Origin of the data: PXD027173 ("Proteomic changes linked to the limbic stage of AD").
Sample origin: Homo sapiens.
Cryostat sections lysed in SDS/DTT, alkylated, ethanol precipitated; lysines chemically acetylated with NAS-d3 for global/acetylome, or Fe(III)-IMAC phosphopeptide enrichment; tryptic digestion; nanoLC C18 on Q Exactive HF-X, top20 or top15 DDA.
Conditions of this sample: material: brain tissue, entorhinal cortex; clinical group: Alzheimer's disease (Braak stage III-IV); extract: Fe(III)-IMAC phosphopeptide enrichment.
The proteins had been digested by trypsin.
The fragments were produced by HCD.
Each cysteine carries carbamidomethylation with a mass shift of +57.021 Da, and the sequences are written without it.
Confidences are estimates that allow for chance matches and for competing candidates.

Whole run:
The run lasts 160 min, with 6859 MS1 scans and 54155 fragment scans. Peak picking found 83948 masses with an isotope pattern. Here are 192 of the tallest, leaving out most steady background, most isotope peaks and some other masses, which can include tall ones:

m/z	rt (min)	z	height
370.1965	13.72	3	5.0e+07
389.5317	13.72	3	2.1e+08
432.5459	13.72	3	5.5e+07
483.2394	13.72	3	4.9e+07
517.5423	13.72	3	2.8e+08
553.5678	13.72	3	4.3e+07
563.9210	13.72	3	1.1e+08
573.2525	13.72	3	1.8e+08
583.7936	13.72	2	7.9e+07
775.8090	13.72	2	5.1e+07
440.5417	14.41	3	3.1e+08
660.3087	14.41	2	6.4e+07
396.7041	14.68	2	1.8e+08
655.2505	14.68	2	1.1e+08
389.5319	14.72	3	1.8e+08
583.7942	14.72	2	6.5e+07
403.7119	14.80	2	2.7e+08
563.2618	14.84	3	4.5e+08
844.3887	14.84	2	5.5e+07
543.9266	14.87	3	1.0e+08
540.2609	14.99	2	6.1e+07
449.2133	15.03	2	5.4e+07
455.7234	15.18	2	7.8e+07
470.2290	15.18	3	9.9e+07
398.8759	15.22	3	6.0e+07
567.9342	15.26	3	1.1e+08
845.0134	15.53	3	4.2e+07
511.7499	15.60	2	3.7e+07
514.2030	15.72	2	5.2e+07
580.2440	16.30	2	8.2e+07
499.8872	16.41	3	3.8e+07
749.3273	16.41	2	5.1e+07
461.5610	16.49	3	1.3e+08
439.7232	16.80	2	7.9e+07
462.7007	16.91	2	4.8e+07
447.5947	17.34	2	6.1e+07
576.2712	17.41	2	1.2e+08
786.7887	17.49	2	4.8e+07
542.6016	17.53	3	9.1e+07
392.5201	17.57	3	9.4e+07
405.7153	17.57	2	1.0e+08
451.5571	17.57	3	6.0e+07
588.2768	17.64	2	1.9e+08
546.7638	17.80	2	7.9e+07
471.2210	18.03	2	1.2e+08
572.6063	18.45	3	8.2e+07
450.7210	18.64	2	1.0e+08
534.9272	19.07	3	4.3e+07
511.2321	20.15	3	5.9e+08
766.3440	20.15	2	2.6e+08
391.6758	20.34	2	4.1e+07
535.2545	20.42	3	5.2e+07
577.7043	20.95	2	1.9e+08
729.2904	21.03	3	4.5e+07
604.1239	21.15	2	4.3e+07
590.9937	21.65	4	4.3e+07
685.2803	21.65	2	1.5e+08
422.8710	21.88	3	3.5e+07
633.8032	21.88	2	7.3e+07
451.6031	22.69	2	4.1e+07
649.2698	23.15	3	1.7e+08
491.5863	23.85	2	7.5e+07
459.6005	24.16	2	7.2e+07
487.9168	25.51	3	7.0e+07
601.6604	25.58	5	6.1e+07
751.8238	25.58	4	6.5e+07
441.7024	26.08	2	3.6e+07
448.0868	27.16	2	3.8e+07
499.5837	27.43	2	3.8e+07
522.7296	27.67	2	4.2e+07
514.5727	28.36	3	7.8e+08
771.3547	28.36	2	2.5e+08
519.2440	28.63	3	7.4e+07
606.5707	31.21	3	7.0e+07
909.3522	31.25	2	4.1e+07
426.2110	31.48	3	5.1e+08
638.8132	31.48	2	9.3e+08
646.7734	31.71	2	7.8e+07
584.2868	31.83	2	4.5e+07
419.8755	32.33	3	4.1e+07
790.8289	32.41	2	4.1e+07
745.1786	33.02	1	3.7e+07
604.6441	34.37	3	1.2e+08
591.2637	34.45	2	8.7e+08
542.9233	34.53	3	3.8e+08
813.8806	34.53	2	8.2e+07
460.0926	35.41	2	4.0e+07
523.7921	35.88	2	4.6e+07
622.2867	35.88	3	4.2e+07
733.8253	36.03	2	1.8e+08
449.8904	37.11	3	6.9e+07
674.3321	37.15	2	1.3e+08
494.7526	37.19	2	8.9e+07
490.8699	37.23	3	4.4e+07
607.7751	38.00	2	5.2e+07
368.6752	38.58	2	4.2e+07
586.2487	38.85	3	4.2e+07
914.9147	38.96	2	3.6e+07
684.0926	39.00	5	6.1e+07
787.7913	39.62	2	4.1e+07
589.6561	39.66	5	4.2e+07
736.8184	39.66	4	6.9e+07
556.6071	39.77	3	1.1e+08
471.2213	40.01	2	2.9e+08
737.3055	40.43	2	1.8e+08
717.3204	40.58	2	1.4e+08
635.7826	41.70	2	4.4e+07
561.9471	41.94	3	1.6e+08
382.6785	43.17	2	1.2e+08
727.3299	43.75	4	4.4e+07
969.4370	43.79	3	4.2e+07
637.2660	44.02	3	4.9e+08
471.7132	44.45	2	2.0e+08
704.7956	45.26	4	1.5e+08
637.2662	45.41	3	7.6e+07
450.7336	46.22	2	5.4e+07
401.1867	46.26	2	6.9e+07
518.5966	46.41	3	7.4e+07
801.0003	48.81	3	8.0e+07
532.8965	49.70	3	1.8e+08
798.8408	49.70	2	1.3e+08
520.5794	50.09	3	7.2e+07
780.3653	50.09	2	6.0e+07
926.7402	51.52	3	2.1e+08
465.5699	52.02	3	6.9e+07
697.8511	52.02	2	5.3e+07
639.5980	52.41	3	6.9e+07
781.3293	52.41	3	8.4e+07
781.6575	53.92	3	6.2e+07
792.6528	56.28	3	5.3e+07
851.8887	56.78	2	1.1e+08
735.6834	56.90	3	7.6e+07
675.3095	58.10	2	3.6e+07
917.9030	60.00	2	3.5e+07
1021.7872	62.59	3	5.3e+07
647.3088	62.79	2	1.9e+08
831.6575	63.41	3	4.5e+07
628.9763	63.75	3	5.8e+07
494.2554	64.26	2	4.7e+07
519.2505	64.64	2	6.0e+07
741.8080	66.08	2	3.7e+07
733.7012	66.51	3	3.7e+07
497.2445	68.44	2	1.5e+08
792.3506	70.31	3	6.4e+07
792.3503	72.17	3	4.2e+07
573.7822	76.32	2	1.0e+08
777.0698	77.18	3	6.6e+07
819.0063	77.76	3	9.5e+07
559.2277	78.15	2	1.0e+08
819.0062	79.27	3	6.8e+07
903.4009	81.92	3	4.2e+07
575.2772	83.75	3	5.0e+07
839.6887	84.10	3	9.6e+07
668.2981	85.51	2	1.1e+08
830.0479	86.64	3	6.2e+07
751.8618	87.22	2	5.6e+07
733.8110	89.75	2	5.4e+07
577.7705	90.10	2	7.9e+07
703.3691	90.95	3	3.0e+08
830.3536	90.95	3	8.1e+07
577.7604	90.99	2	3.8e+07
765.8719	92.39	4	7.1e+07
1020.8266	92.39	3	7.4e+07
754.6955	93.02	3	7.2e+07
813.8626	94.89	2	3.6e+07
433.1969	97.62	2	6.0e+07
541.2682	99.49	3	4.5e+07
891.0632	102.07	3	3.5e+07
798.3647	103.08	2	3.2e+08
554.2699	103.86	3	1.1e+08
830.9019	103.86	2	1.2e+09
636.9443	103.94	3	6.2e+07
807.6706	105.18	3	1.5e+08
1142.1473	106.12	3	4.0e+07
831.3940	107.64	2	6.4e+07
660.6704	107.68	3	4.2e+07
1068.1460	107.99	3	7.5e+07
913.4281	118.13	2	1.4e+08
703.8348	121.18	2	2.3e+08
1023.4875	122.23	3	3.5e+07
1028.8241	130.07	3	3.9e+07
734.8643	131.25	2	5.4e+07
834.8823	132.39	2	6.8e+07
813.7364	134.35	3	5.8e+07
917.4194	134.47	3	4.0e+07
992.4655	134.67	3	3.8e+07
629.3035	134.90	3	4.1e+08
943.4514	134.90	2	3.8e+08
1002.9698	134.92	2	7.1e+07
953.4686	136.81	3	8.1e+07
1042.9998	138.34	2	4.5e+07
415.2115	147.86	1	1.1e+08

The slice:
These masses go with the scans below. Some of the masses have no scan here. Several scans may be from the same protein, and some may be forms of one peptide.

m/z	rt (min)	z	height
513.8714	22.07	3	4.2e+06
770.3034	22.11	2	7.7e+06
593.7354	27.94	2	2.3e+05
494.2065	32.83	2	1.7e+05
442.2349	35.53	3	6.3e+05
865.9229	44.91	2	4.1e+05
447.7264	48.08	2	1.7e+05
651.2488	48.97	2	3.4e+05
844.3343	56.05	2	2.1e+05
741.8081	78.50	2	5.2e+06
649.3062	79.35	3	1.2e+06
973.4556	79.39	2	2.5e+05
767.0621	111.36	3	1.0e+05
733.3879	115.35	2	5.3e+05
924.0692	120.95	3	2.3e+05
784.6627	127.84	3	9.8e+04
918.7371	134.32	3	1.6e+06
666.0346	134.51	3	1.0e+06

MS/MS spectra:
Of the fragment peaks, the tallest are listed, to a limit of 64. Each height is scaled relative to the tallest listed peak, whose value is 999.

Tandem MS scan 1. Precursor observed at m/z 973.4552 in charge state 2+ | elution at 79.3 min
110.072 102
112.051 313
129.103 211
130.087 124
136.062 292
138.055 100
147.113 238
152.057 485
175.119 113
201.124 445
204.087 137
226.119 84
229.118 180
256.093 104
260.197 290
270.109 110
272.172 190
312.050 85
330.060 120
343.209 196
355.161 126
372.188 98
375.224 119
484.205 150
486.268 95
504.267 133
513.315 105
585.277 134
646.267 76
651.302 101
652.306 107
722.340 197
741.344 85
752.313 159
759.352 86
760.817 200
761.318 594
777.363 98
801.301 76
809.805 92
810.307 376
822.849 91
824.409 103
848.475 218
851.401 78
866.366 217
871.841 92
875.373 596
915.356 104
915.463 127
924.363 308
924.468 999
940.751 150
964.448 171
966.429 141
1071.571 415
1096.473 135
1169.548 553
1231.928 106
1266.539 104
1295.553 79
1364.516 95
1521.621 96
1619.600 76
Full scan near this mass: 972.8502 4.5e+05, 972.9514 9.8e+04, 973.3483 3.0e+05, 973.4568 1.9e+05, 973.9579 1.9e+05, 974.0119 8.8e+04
Identified fragments:
y(1) +R	175.119
y(3) +PA	343.209
y(5) +GL	513.315
y(8) +PTH	848.475
y(11) +PGS(+79.97)	1169.548
y(11)++	585.277
b(2) +SL	201.124
b(8)	777.363
y(11)-H3PO4	1071.571
y(17)-H3PO4++	824.409
b(7)-H2O	646.267
b(8)-H2O	759.352
p-H3PO4++	924.468
p-H2O++	964.448
imm. H	110.072
Potential peptides:
1. SLSSSDSLPGS(+79.97)PTHGLPAR (fairly high)
Source protein: Microtubule-associated serine/threonine-protein kinase 1 (MAST1, Q9Y2H9)

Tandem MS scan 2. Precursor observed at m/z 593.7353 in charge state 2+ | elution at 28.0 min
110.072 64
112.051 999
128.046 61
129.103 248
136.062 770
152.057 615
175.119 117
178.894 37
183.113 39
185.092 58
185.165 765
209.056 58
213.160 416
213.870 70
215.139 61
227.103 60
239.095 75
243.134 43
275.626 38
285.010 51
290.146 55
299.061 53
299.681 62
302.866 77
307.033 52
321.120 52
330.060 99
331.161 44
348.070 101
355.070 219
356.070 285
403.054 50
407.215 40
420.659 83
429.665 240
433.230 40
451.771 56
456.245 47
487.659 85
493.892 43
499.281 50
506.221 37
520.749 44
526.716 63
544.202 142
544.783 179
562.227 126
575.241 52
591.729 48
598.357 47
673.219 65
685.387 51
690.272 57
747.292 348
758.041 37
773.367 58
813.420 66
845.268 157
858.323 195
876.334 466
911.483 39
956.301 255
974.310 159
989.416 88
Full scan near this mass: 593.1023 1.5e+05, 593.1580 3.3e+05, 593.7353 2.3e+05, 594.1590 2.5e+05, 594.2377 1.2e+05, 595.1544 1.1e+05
Identified fragments:
y(1) +R	175.119
y(2) +D	290.146
y(4) +SE	506.221
y(5) +S(+79.97)	673.219
y(7) +GD	845.268
y(8) +E	974.310
y(8)++	487.659
y(9)++ +L	544.202
b(2) +VL	213.160
y(5)-H3PO4	575.241
y(6)-H3PO4	690.272
y(7)-H3PO4	747.292
y(8)-H3PO4	876.334
y(8)-H2O	956.301
y(9)-H3PO4	989.416
a(2)	185.165
Potential peptides:
1. VLEGDS(+79.97)SEDR (fairly high)
Source protein: Brevican core protein (BCAN, Q96GW7)

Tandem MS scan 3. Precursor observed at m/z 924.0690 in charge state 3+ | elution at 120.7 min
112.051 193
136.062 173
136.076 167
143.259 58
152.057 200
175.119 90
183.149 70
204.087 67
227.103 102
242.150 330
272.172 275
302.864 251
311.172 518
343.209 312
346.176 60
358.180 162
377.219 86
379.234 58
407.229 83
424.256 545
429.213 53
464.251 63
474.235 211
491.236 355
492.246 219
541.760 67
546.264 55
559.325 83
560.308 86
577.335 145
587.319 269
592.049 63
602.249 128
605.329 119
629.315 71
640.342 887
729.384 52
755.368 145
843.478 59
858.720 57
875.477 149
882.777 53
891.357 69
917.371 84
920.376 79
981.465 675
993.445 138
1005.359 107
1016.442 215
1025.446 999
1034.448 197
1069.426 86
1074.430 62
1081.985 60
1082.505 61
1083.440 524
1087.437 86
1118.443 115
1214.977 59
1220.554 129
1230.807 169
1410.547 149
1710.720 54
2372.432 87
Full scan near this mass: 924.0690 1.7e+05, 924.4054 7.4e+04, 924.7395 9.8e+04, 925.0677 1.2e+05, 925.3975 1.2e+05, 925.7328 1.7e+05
Identified fragments:
y(1) +R	175.119
y(2) +P	272.172
y(3) +A	343.209
y(6) +PAE	640.342
y(7) +D	755.368
y(9) +PE	981.465
y(9)++	491.236
y(10) +T	1082.505
y(10)++	541.760
y(21)++	1083.440
b(3) +GAI	242.150
b(5) +YS	492.246
b(6) +I	605.329
y(18)-H3PO4	1710.720
y(21)-H3PO4++	1034.448
y(21)-H2O++	1074.430
b(5)-H2O	474.235
b(6)-H2O	587.319
a(5)	464.251
a(6)	577.335
internal-PE	227.103
internal-PIM(+15.99)	358.180
internal-PIM(+15.99)ED	602.249
imm. Y	136.076
Potential peptides:
1. GAIYSIPIM(+15.99)EDGGGGS(+79.97)STPEDPAEAPR (low)
2. GAIYSIPIM(+15.99)EDGGGGSS(+79.97)TPEDPAEAPR (very low)
Source protein: Brevican core protein (BCAN, Q96GW7)

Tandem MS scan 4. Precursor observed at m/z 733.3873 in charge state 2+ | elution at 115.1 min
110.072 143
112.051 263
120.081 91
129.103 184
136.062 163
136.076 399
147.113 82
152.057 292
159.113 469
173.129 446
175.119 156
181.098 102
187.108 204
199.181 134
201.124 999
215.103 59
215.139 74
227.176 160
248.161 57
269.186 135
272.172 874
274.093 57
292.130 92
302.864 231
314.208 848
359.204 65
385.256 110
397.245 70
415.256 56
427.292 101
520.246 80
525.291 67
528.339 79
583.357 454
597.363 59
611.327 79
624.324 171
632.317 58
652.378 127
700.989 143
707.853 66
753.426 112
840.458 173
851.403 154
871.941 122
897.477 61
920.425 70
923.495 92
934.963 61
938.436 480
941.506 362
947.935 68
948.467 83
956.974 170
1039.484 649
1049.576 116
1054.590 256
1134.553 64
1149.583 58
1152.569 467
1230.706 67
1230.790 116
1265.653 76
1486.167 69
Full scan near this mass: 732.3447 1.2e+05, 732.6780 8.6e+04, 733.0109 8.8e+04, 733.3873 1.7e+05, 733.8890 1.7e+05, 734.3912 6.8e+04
Identified fragments:
y(1) +R	175.119
y(2) +P	272.172
y(3) +L	385.256
y(5) +PT	583.357
y(7) +TS(+79.97)	851.403
y(8) +S	938.436
y(9) +T	1039.484
y(9)++	520.246
y(10) +L	1152.569
y(11) +I	1265.653
b(2) +SL	201.124
b(3) +I	314.208
b(4) +L	427.292
b(5) +T	528.339
y(6)-H3PO4	652.378
y(7)-H3PO4	753.426
y(8)-H3PO4	840.458
y(8)-H2O	920.425
y(9)-H3PO4	941.506
y(10)-H3PO4	1054.590
y(10)-H2O	1134.553
y(11)-H2O++	624.324
b(6)-H2O	597.363
a(2)	173.129
internal-LI-CO	199.181
internal-LT	215.139
internal-LI	227.176
internal-ILTS	415.256
Potential peptides:
1. SLILTSTS(+79.97)PTLPR (high)
Source protein: Microtubule-associated serine/threonine-protein kinase 1 (MAST1, Q9Y2H9)

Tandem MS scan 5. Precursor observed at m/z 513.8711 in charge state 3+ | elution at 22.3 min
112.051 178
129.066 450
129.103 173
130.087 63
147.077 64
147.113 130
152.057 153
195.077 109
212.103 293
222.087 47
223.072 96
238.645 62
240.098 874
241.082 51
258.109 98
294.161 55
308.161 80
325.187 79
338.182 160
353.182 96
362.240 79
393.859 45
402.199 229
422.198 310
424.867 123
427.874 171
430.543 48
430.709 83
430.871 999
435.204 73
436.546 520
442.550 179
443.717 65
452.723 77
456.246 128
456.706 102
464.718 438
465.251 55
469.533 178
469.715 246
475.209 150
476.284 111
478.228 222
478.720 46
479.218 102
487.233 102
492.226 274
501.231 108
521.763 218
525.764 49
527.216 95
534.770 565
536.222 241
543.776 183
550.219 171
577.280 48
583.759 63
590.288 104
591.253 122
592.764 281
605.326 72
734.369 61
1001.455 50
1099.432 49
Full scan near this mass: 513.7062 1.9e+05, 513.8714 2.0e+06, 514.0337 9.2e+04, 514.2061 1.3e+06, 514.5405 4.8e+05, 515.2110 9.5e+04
Identified fragments:
y(1) +K	147.113
y(3) +SK	362.240
y(4) +N	476.284
y(4)++	238.645
y(5) +E	605.326
y(6) +E	734.369
b(2) +EQ	258.109
y(1)-H2O	129.103
y(1)-NH3	130.087
y(5)-H2O++	294.161
y(7)-H3PO4++	402.199
y(8)-H3PO4++	452.723
y(9)-H3PO4++	536.222
y(10)-H3PO4++	592.764
b(2)-H2O	240.098
b(2)-NH3	241.082
b(3)-H2O	353.182
Potential peptides:
1. EQLS(+79.97)TS(+79.97)EENSKK (fairly high)
2. EQLS(+79.97)T(+79.97)SEENSKK (very low)
Source protein: Alpha-S2-casein (CSN1S2, P02663, Bos taurus), a common contaminant

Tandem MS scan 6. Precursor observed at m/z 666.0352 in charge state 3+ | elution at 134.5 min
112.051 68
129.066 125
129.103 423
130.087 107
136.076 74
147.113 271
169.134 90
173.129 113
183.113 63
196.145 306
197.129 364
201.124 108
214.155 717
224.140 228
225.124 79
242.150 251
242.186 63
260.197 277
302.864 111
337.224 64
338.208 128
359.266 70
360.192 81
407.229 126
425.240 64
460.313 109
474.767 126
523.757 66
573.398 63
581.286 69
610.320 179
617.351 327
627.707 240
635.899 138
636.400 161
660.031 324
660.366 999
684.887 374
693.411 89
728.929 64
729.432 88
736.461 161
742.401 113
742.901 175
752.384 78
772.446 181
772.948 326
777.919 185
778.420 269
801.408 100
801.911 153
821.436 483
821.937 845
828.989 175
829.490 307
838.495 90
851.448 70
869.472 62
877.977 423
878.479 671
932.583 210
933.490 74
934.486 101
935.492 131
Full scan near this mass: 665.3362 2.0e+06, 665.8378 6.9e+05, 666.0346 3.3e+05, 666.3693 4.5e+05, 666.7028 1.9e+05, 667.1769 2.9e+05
Identified fragments:
y(1) +K	147.113
y(2) +L	260.197
y(3) +V	359.266
y(4) +T	460.313
y(5) +L	573.398
y(6) +Y	736.461
y(8) +PV	932.583
y(11)++ +LRS(+79.97)	684.887
y(12)++ +D	742.401
y(13)++ +A	777.919
y(14)++ +S	821.436
y(15)++ +L	877.977
b(2) +QI	242.150
b(10)++	581.286
y(1)-H2O	129.103
y(1)-NH3	130.087
y(2)-H2O	242.186
y(11)-H3PO4++	635.899
y(12)-H3PO4++	693.411
y(13)-H3PO4++	728.929
y(14)-H3PO4++	772.446
y(15)-H3PO4++	828.989
y(15)-NH3++	869.472
b(2)-H2O	224.140
b(2)-NH3	225.124
b(3)-H2O	337.224
b(3)-NH3	338.208
b(4)-NH3	425.240
b(6)-H2O	610.320
b(9)-H2O++	523.757
a(2)	214.155
p-H2O+++	660.031
p-NH3+++	660.366
internal-PV-CO	169.134
internal-LS-CO	173.129
internal-LS-H2O	183.113
internal-PV	197.129
internal-LS	201.124
internal-PVY	360.192
imm. Y	136.076
y(11)-H3PO4++ 13C	636.400
y(13)-H3PO4++ 13C	729.432
y(12)++ 13C	742.901
y(14)-H3PO4++ 13C	772.948
y(13)++ 13C	778.420
y(14)++ 13C	821.937
y(15)-H3PO4++ 13C	829.490
y(15)++ 13C	878.479
Potential peptides:
1. QILSADLRS(+79.97)PVYLTVLK (high)
Source protein: Puromycin-sensitive aminopeptidase (NPEPPS, P55786)

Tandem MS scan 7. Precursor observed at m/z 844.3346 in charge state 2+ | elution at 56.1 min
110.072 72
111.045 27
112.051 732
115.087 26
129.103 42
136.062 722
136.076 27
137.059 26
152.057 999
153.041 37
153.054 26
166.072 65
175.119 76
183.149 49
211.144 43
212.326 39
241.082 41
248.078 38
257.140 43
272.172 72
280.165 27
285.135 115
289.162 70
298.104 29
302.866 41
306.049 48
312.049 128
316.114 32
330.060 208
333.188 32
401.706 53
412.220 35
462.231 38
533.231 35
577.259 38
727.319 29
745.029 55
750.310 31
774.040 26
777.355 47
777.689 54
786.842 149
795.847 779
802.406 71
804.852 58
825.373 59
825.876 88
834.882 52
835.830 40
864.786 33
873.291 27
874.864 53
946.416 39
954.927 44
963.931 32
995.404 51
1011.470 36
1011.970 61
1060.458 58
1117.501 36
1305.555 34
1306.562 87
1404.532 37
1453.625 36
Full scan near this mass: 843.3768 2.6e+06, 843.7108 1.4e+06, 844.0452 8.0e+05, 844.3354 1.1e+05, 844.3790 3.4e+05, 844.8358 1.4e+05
Identified fragments:
y(1) +R	175.119
y(3) +GG	289.162
y(5) +ED	533.231
b(2) +HF	285.135
y(10)-H3PO4	1060.458
y(13)-H3PO4	1305.555
a(2)	257.140
p-NH3++	835.830
imm. H	110.072
Potential peptides:
1. HFGSTES(+79.97)ITDEDGGR (low)
2. HFGSTESIT(+79.97)DEDGGR (very low)
3. HFGST(+79.97)ESITDEDGGR (very low)
4. HFGS(+79.97)TESITDEDGGR (very low)
Source protein: Microtubule-associated serine/threonine-protein kinase 1 (MAST1, Q9Y2H9)

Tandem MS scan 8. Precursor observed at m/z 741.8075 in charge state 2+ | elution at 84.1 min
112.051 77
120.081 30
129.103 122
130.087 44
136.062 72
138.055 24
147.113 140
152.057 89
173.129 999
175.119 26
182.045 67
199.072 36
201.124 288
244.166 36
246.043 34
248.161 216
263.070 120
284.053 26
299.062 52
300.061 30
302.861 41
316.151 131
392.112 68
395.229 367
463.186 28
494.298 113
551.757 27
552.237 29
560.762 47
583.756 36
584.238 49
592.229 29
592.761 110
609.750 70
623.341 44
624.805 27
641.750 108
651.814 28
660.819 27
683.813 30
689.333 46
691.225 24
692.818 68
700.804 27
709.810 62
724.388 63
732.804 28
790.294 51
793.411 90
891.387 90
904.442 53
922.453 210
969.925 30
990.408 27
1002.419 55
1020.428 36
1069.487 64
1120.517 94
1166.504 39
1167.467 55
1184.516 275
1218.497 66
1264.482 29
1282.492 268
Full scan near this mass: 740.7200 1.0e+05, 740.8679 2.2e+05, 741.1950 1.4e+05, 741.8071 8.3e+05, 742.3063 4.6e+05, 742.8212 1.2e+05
Identified fragments:
y(1) +K	147.113
y(2) +T	248.161
y(3) +F	395.229
y(4) +V	494.298
y(5) +E	623.341
y(6) +T	724.388
y(7) +S(+79.97)	891.387
y(8) +E	1020.428
y(9) +M(+15.99)	1167.467
y(9)++	584.238
y(10) +D	1282.492
y(10)++	641.750
b(2) +TV	201.124
b(3) +D	316.151
b(4) +M(+15.99)	463.186
b(5) +E	592.229
y(1)-H2O	129.103
y(1)-NH3	130.087
y(7)-H3PO4	793.411
y(8)-H3PO4	922.453
y(8)-H2O	1002.419
y(9)-H3PO4	1069.487
y(9)-CH4SO++	552.237
y(10)-H3PO4	1184.516
y(10)-CH4SO	1218.497
y(10)-H2O	1264.482
y(10)-H3PO4++	592.761
y(10)-CH4SO++	609.750
b(9)-H3PO4	990.408
a(2)	173.129
p-H3PO4++	692.818
p-CH4SO++	709.810
p-H2O++	732.804
internal-DM(+15.99)	263.070
internal-DM(+15.99)E	392.112
imm. F	120.081
Potential peptides:
1. TVDM(+15.99)ES(+79.97)TEVFTK (high)
Source protein: Alpha-S2-casein (CSN1S2, P02663, Bos taurus), a common contaminant

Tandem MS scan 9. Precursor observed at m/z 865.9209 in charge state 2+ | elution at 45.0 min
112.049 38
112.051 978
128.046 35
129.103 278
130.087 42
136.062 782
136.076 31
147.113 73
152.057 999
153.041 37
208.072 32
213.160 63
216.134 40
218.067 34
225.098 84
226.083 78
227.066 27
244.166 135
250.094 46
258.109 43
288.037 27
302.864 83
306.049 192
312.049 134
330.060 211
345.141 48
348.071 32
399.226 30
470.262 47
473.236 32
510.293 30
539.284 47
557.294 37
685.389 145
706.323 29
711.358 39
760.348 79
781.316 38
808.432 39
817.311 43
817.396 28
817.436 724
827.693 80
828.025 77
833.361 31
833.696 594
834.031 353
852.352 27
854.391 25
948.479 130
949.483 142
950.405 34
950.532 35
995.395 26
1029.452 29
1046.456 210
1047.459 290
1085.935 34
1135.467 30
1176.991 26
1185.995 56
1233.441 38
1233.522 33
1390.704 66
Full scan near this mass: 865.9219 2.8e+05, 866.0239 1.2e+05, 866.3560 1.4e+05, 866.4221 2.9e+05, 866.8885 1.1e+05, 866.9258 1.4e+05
Identified fragments:
y(1) +K	147.113
y(2) +P	244.166
y(7)	781.316
y(8) +A	852.352
y(10) +PP	1046.456
b(2) +LV	213.160
b(4) +GE	399.226
b(5) +A	470.262
b(6) +S	557.294
b(7) +K	685.389
b(10) +PPA	950.532
y(1)-H2O	129.103
y(1)-NH3	130.087
y(10)-H3PO4	948.479
b(6)-H2O	539.284
y(10)-H3PO4 13C	949.483
Potential peptides:
1. LVGEASKPPAPSEGS(+79.97)PK (low)
2. LVGEASKPPAPS(+79.97)EGSPK (low)
Source protein: Calmodulin-regulated spectrin-associated protein 3 (CAMSAP3, Q9P1Y5)

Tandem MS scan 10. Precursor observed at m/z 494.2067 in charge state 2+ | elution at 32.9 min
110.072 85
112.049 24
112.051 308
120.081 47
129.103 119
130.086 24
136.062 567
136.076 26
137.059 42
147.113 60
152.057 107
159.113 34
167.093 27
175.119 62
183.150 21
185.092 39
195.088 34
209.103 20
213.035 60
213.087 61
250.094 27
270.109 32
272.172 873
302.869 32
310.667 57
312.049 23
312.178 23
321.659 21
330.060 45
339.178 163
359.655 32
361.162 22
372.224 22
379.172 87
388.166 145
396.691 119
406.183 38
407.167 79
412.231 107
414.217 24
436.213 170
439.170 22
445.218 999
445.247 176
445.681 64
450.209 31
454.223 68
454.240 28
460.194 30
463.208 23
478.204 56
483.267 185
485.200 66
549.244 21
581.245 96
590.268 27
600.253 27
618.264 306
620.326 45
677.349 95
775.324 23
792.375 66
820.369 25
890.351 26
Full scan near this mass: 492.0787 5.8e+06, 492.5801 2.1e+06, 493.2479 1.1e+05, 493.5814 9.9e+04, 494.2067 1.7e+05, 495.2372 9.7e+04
Identified fragments:
y(1) +R	175.119
y(2) +P	272.172
y(3) +S(+79.97)	439.170
y(5) +AA	581.245
y(6)++ +H	359.655
y(7) +G	775.324
y(7)++	388.166
y(8) +D	890.351
y(8)++	445.681
b(2) +PD	213.087
b(3) +G	270.109
b(4) +H	407.167
b(5) +A	478.204
b(6) +A	549.244
y(4)-H3PO4	412.231
y(5)-H3PO4	483.267
y(6)-H3PO4	620.326
y(6)-H3PO4++	310.667
y(7)-H3PO4	677.349
y(7)-H3PO4++	339.178
y(8)-H3PO4	792.375
y(8)-H3PO4++	396.691
b(5)-H2O	460.194
b(7)-H3PO4	618.264
a(2)	185.092
a(4)	379.172
a(5)	450.209
p-H3PO4++	445.218
p-H2O++	485.200
internal-GH-CO	167.093
internal-GH	195.088
internal-HA	209.103
imm. H	110.072
Potential peptides:
1. PDGHAAS(+79.97)PR (high)
Source protein: Calmodulin-regulated spectrin-associated protein 3 (CAMSAP3, Q9P1Y5)

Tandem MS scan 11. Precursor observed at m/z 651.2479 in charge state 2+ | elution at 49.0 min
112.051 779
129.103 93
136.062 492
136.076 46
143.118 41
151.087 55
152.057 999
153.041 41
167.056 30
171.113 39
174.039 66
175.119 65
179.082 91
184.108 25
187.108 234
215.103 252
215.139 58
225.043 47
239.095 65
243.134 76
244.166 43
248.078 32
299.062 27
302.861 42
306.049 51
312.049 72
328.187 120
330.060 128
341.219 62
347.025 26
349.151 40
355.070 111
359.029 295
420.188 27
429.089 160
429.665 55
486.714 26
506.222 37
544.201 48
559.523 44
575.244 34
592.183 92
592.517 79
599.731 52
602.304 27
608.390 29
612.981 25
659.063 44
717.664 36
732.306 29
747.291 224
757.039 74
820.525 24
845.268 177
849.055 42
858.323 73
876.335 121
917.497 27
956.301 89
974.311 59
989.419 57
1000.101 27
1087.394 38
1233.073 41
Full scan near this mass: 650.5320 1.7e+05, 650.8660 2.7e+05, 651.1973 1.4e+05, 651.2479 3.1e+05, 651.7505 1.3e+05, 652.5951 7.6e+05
Against scan 2, this peptide measures about 115.03 Da heavier. Recurring here: scan 2's y(1), y(4), y(7), y(8) and y(9)++. Shifted by that mass: scan 2's b(2) to 328.187 (b(3) here).
Identified fragments:
y(1) +R	175.119
y(4) +SED	506.222
y(7) +GDS(+79.97)	845.268
y(8) +E	974.311
y(9) +L	1087.394
y(9)++	544.201
b(2) +DV	215.103
b(3) +L	328.187
y(5)-H3PO4	575.244
y(7)-H3PO4	747.291
y(8)-H3PO4	876.335
y(8)-H2O	956.301
y(9)-H3PO4	989.419
a(2)	187.108
Potential peptides:
1. DVLEGDS(+79.97)SEDR (fairly high)
2. DVLEGDSS(+79.97)EDR (very low)
Source protein: Brevican core protein (BCAN, Q96GW7)

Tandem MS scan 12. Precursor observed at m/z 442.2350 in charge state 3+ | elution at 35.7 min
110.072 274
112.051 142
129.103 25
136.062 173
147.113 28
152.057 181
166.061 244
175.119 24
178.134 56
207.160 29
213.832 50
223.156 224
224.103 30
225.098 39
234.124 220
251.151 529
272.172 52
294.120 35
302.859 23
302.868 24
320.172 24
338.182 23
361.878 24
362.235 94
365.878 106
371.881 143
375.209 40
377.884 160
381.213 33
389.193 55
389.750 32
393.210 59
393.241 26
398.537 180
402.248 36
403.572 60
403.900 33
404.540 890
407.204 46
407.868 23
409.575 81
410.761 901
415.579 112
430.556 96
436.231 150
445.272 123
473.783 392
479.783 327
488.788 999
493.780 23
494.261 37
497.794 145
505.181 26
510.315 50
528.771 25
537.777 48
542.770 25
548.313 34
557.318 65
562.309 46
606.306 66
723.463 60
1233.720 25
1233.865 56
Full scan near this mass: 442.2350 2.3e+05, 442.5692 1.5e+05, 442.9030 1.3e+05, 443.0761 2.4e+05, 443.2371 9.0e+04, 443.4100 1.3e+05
Identified fragments:
y(1) +R	175.119
y(2) +P	272.172
y(6)	723.463
y(6)++	362.235
y(7)++ +P	410.761
y(8)++ +S(+79.97)	494.261
y(9)++ +S	537.777
y(10)++ +H	606.306
y(10)+++	404.540
b(2) +LH	251.151
b(3) +S	338.182
b(4) +S(+79.97)	505.181
y(4)-NH3	510.315
y(7)-NH3++	402.248
y(8)-H3PO4++	445.272
y(9)-H3PO4++	488.788
y(9)-H2O++	528.771
y(10)-H3PO4++	557.318
b(3)-H2O	320.172
b(4)-H3PO4	407.204
a(2)	223.156
p-H3PO4+++	409.575
p-H2O+++	436.231
internal-HS	225.098
imm. H	110.072
Potential peptides:
1. LHSS(+79.97)PPVVRPR (high)
Source protein: Microtubule-associated serine/threonine-protein kinase 1 (MAST1, Q9Y2H9)

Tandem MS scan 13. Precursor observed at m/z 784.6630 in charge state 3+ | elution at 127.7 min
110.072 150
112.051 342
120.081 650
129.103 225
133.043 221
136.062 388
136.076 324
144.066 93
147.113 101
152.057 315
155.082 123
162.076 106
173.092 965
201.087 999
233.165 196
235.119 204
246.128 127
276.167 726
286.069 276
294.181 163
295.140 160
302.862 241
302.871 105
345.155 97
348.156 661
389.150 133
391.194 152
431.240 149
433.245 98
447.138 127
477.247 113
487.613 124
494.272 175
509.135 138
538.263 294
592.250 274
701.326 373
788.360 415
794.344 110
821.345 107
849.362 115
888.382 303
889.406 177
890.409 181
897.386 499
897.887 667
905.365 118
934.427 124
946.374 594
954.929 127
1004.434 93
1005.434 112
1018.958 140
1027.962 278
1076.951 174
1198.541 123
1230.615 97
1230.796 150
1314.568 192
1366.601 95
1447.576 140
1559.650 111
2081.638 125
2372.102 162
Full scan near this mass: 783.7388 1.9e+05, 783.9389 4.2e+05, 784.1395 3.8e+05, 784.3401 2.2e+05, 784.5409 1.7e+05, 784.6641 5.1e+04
Identified fragments:
y(2) +TR	276.167
y(3) +D	391.194
y(4) +F	538.263
y(5) +Y	701.326
y(6) +S	788.360
y(7) +T	889.406
y(8) +D	1004.434
y(15)++	946.374
b(2) +AE	201.087
b(3) +F	348.156
y(13)-H3PO4	1559.650
y(15)-H3PO4++	897.386
a(2)	173.092
internal-PH	235.119
internal-PHLE	477.247
imm. H	110.072
imm. F	120.081
imm. Y	136.076
y(7) 13C	890.409
y(15)-H3PO4++ 13C	897.887
y(8) 13C	1005.434
Potential peptides:
1. AEFIPHLES(+79.97)EDDTSYFDTR (high)
Source protein: Microtubule-associated serine/threonine-protein kinase 1 (MAST1, Q9Y2H9)

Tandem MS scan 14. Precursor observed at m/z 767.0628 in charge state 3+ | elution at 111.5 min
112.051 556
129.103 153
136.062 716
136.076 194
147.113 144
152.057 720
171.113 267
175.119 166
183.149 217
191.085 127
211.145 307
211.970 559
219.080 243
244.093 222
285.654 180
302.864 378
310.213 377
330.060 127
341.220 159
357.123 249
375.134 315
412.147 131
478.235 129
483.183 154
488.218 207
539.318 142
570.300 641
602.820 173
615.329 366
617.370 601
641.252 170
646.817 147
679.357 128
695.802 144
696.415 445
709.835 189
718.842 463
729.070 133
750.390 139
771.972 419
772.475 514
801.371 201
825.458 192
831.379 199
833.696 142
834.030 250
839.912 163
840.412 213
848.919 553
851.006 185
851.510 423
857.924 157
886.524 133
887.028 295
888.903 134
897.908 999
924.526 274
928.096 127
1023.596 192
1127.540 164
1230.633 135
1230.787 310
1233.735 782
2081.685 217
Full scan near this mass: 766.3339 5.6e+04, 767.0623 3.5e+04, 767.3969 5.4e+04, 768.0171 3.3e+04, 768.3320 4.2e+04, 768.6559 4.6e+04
Identified fragments:
y(1) +K	147.113
y(7)	696.415
y(8) +E	825.458
y(9) +V	924.526
y(10) +V	1023.596
y(12) +PI	1233.735
y(12)++	617.370
y(15)++ +PLV	771.972
y(17)++ +GT	851.006
y(18)++ +A	886.524
y(1)-H2O	129.103
b(3)-H3PO4	244.093
y(15)++ 13C	772.475
Potential peptides:
1. SS(+79.97)SGEAGTPLVPIVVEPARPGAK (very low)
2. S(+79.97)SSGEAGTPLVPIVVEPARPGAK (very low)
3. SSS(+79.97)GEAGTPLVPIVVEPARPGAK (very low)
Source protein: Microtubule-associated serine/threonine-protein kinase 1 (MAST1, Q9Y2H9)

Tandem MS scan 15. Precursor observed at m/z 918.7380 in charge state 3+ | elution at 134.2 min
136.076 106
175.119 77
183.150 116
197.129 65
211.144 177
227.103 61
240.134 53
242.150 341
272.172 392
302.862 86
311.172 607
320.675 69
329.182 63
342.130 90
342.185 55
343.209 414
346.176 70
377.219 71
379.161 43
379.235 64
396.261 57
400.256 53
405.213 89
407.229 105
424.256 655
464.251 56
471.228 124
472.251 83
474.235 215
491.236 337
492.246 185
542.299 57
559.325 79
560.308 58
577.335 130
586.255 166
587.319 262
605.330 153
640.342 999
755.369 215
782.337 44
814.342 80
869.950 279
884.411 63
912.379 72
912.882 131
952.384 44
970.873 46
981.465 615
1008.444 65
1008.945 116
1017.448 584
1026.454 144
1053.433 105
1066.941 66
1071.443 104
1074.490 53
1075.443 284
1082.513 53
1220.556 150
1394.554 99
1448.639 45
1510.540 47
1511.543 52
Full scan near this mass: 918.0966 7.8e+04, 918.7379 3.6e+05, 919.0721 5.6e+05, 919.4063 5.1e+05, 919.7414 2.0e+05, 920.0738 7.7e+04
Identified fragments:
y(1) +R	175.119
y(2) +P	272.172
y(3) +A	343.209
y(4) +E	472.251
y(6) +PA	640.342
y(6)++	320.675
y(7) +D	755.369
y(8) +E	884.411
y(9) +P	981.465
y(9)++	491.236
y(10) +T	1082.513
y(21)++	1075.443
b(3) +GAI	242.150
b(4) +Y	405.213
b(5) +S	492.246
b(6) +I	605.330
y(21)-H3PO4++	1026.454
b(5)-H2O	474.235
b(6)-H2O	587.319
a(4)	377.219
a(5)	464.251
a(6)	577.335
internal-IP-CO	183.150
internal-IP	211.144
internal-PE	227.103
internal-PED	342.130
internal-PIM	342.185
internal-PIME	471.228
internal-PIMED	586.255
imm. Y	136.076
Potential peptides:
1. GAIYSIPIMEDGGGGSS(+79.97)TPEDPAEAPR (low)
2. GAIYSIPIMEDGGGGS(+79.97)STPEDPAEAPR (low)
Source protein: Brevican core protein (BCAN, Q96GW7)

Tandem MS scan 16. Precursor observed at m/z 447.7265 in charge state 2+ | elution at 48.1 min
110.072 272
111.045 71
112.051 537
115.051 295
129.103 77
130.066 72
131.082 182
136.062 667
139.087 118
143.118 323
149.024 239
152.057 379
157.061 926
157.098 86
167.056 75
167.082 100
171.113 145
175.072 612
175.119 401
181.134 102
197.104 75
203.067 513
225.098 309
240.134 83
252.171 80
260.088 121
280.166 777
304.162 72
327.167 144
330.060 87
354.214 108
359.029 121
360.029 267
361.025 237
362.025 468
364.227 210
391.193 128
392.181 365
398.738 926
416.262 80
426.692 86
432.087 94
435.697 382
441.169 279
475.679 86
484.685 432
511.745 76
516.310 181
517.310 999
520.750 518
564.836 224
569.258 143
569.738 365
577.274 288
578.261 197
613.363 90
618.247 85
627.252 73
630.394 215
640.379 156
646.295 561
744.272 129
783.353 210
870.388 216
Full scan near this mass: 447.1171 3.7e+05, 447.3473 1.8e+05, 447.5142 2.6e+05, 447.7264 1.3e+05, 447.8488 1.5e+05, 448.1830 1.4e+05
Identified fragments:
y(1) +R	175.119
y(3) +IQ	416.262
y(4) +T	517.310
y(5) +I	630.394
y(6)++ +P	364.227
y(5)-NH3	613.363
b(2)-H3PO4	167.082
b(3)-H3PO4	280.166
p-H3PO4++	398.738
Potential peptides:
1. S(+79.97)PITIQR (high)
Source protein: Microtubule-associated serine/threonine-protein kinase 1 (MAST1, Q9Y2H9)

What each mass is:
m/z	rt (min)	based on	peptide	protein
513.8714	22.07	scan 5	EQLS(+79.97)TS(+79.97)EENSKK (site uncertain)	CSN1S2 of Bos taurus, a contaminant
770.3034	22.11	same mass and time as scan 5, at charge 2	EQLS(+79.97)TS(+79.97)EENSKK (site uncertain)	CSN1S2 of Bos taurus, a contaminant
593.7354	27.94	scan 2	VLEGDS(+79.97)SEDR	BCAN
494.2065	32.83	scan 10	PDGHAAS(+79.97)PR	CAMSAP3
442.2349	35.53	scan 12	LHSS(+79.97)PPVVRPR	MAST1
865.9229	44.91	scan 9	LVGEASKPPAPSEGS(+79.97)PK (site uncertain)	CAMSAP3
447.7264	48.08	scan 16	S(+79.97)PITIQR	MAST1
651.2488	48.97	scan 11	DVLEGDS(+79.97)SEDR (site uncertain)	BCAN
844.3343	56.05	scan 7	HFGSTES(+79.97)ITDEDGGR (site uncertain)	MAST1
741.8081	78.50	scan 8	TVDM(+15.99)ES(+79.97)TEVFTK	CSN1S2 of Bos taurus, a contaminant
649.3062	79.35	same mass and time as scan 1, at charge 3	SLSSSDSLPGS(+79.97)PTHGLPAR	MAST1
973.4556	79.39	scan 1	SLSSSDSLPGS(+79.97)PTHGLPAR	MAST1
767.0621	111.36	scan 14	SS(+79.97)SGEAGTPLVPIVVEPARPGAK (site uncertain)	MAST1
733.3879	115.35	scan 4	SLILTSTS(+79.97)PTLPR	MAST1
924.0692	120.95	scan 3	GAIYSIPIM(+15.99)EDGGGGS(+79.97)STPEDPAEAPR (site uncertain)	BCAN
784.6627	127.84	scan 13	AEFIPHLES(+79.97)EDDTSYFDTR	MAST1
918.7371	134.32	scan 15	GAIYSIPIMEDGGGGSS(+79.97)TPEDPAEAPR (site uncertain)	BCAN
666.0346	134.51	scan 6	QILSADLRS(+79.97)PVYLTVLK	NPEPPS

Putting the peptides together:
- Scans 1, 4, 7, 12, 13, 14 and 16: 7 peptides of Microtubule-associated serine/threonine-protein kinase 1 (MAST1, Q9Y2H9). These scans cover residues 36-48, 136-150, 660-678, 966-972, 1117-1135, 1239-1249 and 1424-1446 of its 1570 residues.
- Scans 2, 3, 11 and 15: 3 peptides of Brevican core protein (BCAN, Q96GW7). These scans cover residues 23-33 and 403-429 of its 911 residues.
- Scans 5 and 8: 2 peptides of Alpha-S2-casein (CSN1S2, P02663, Bos taurus), a common contaminant. These scans cover residues 141-164 of its 222 residues.
- Scans 9 and 10: 2 peptides of Calmodulin-regulated spectrin-associated protein 3 (CAMSAP3, Q9P1Y5). These scans cover residues 328-336 and 533-549 of its 1249 residues.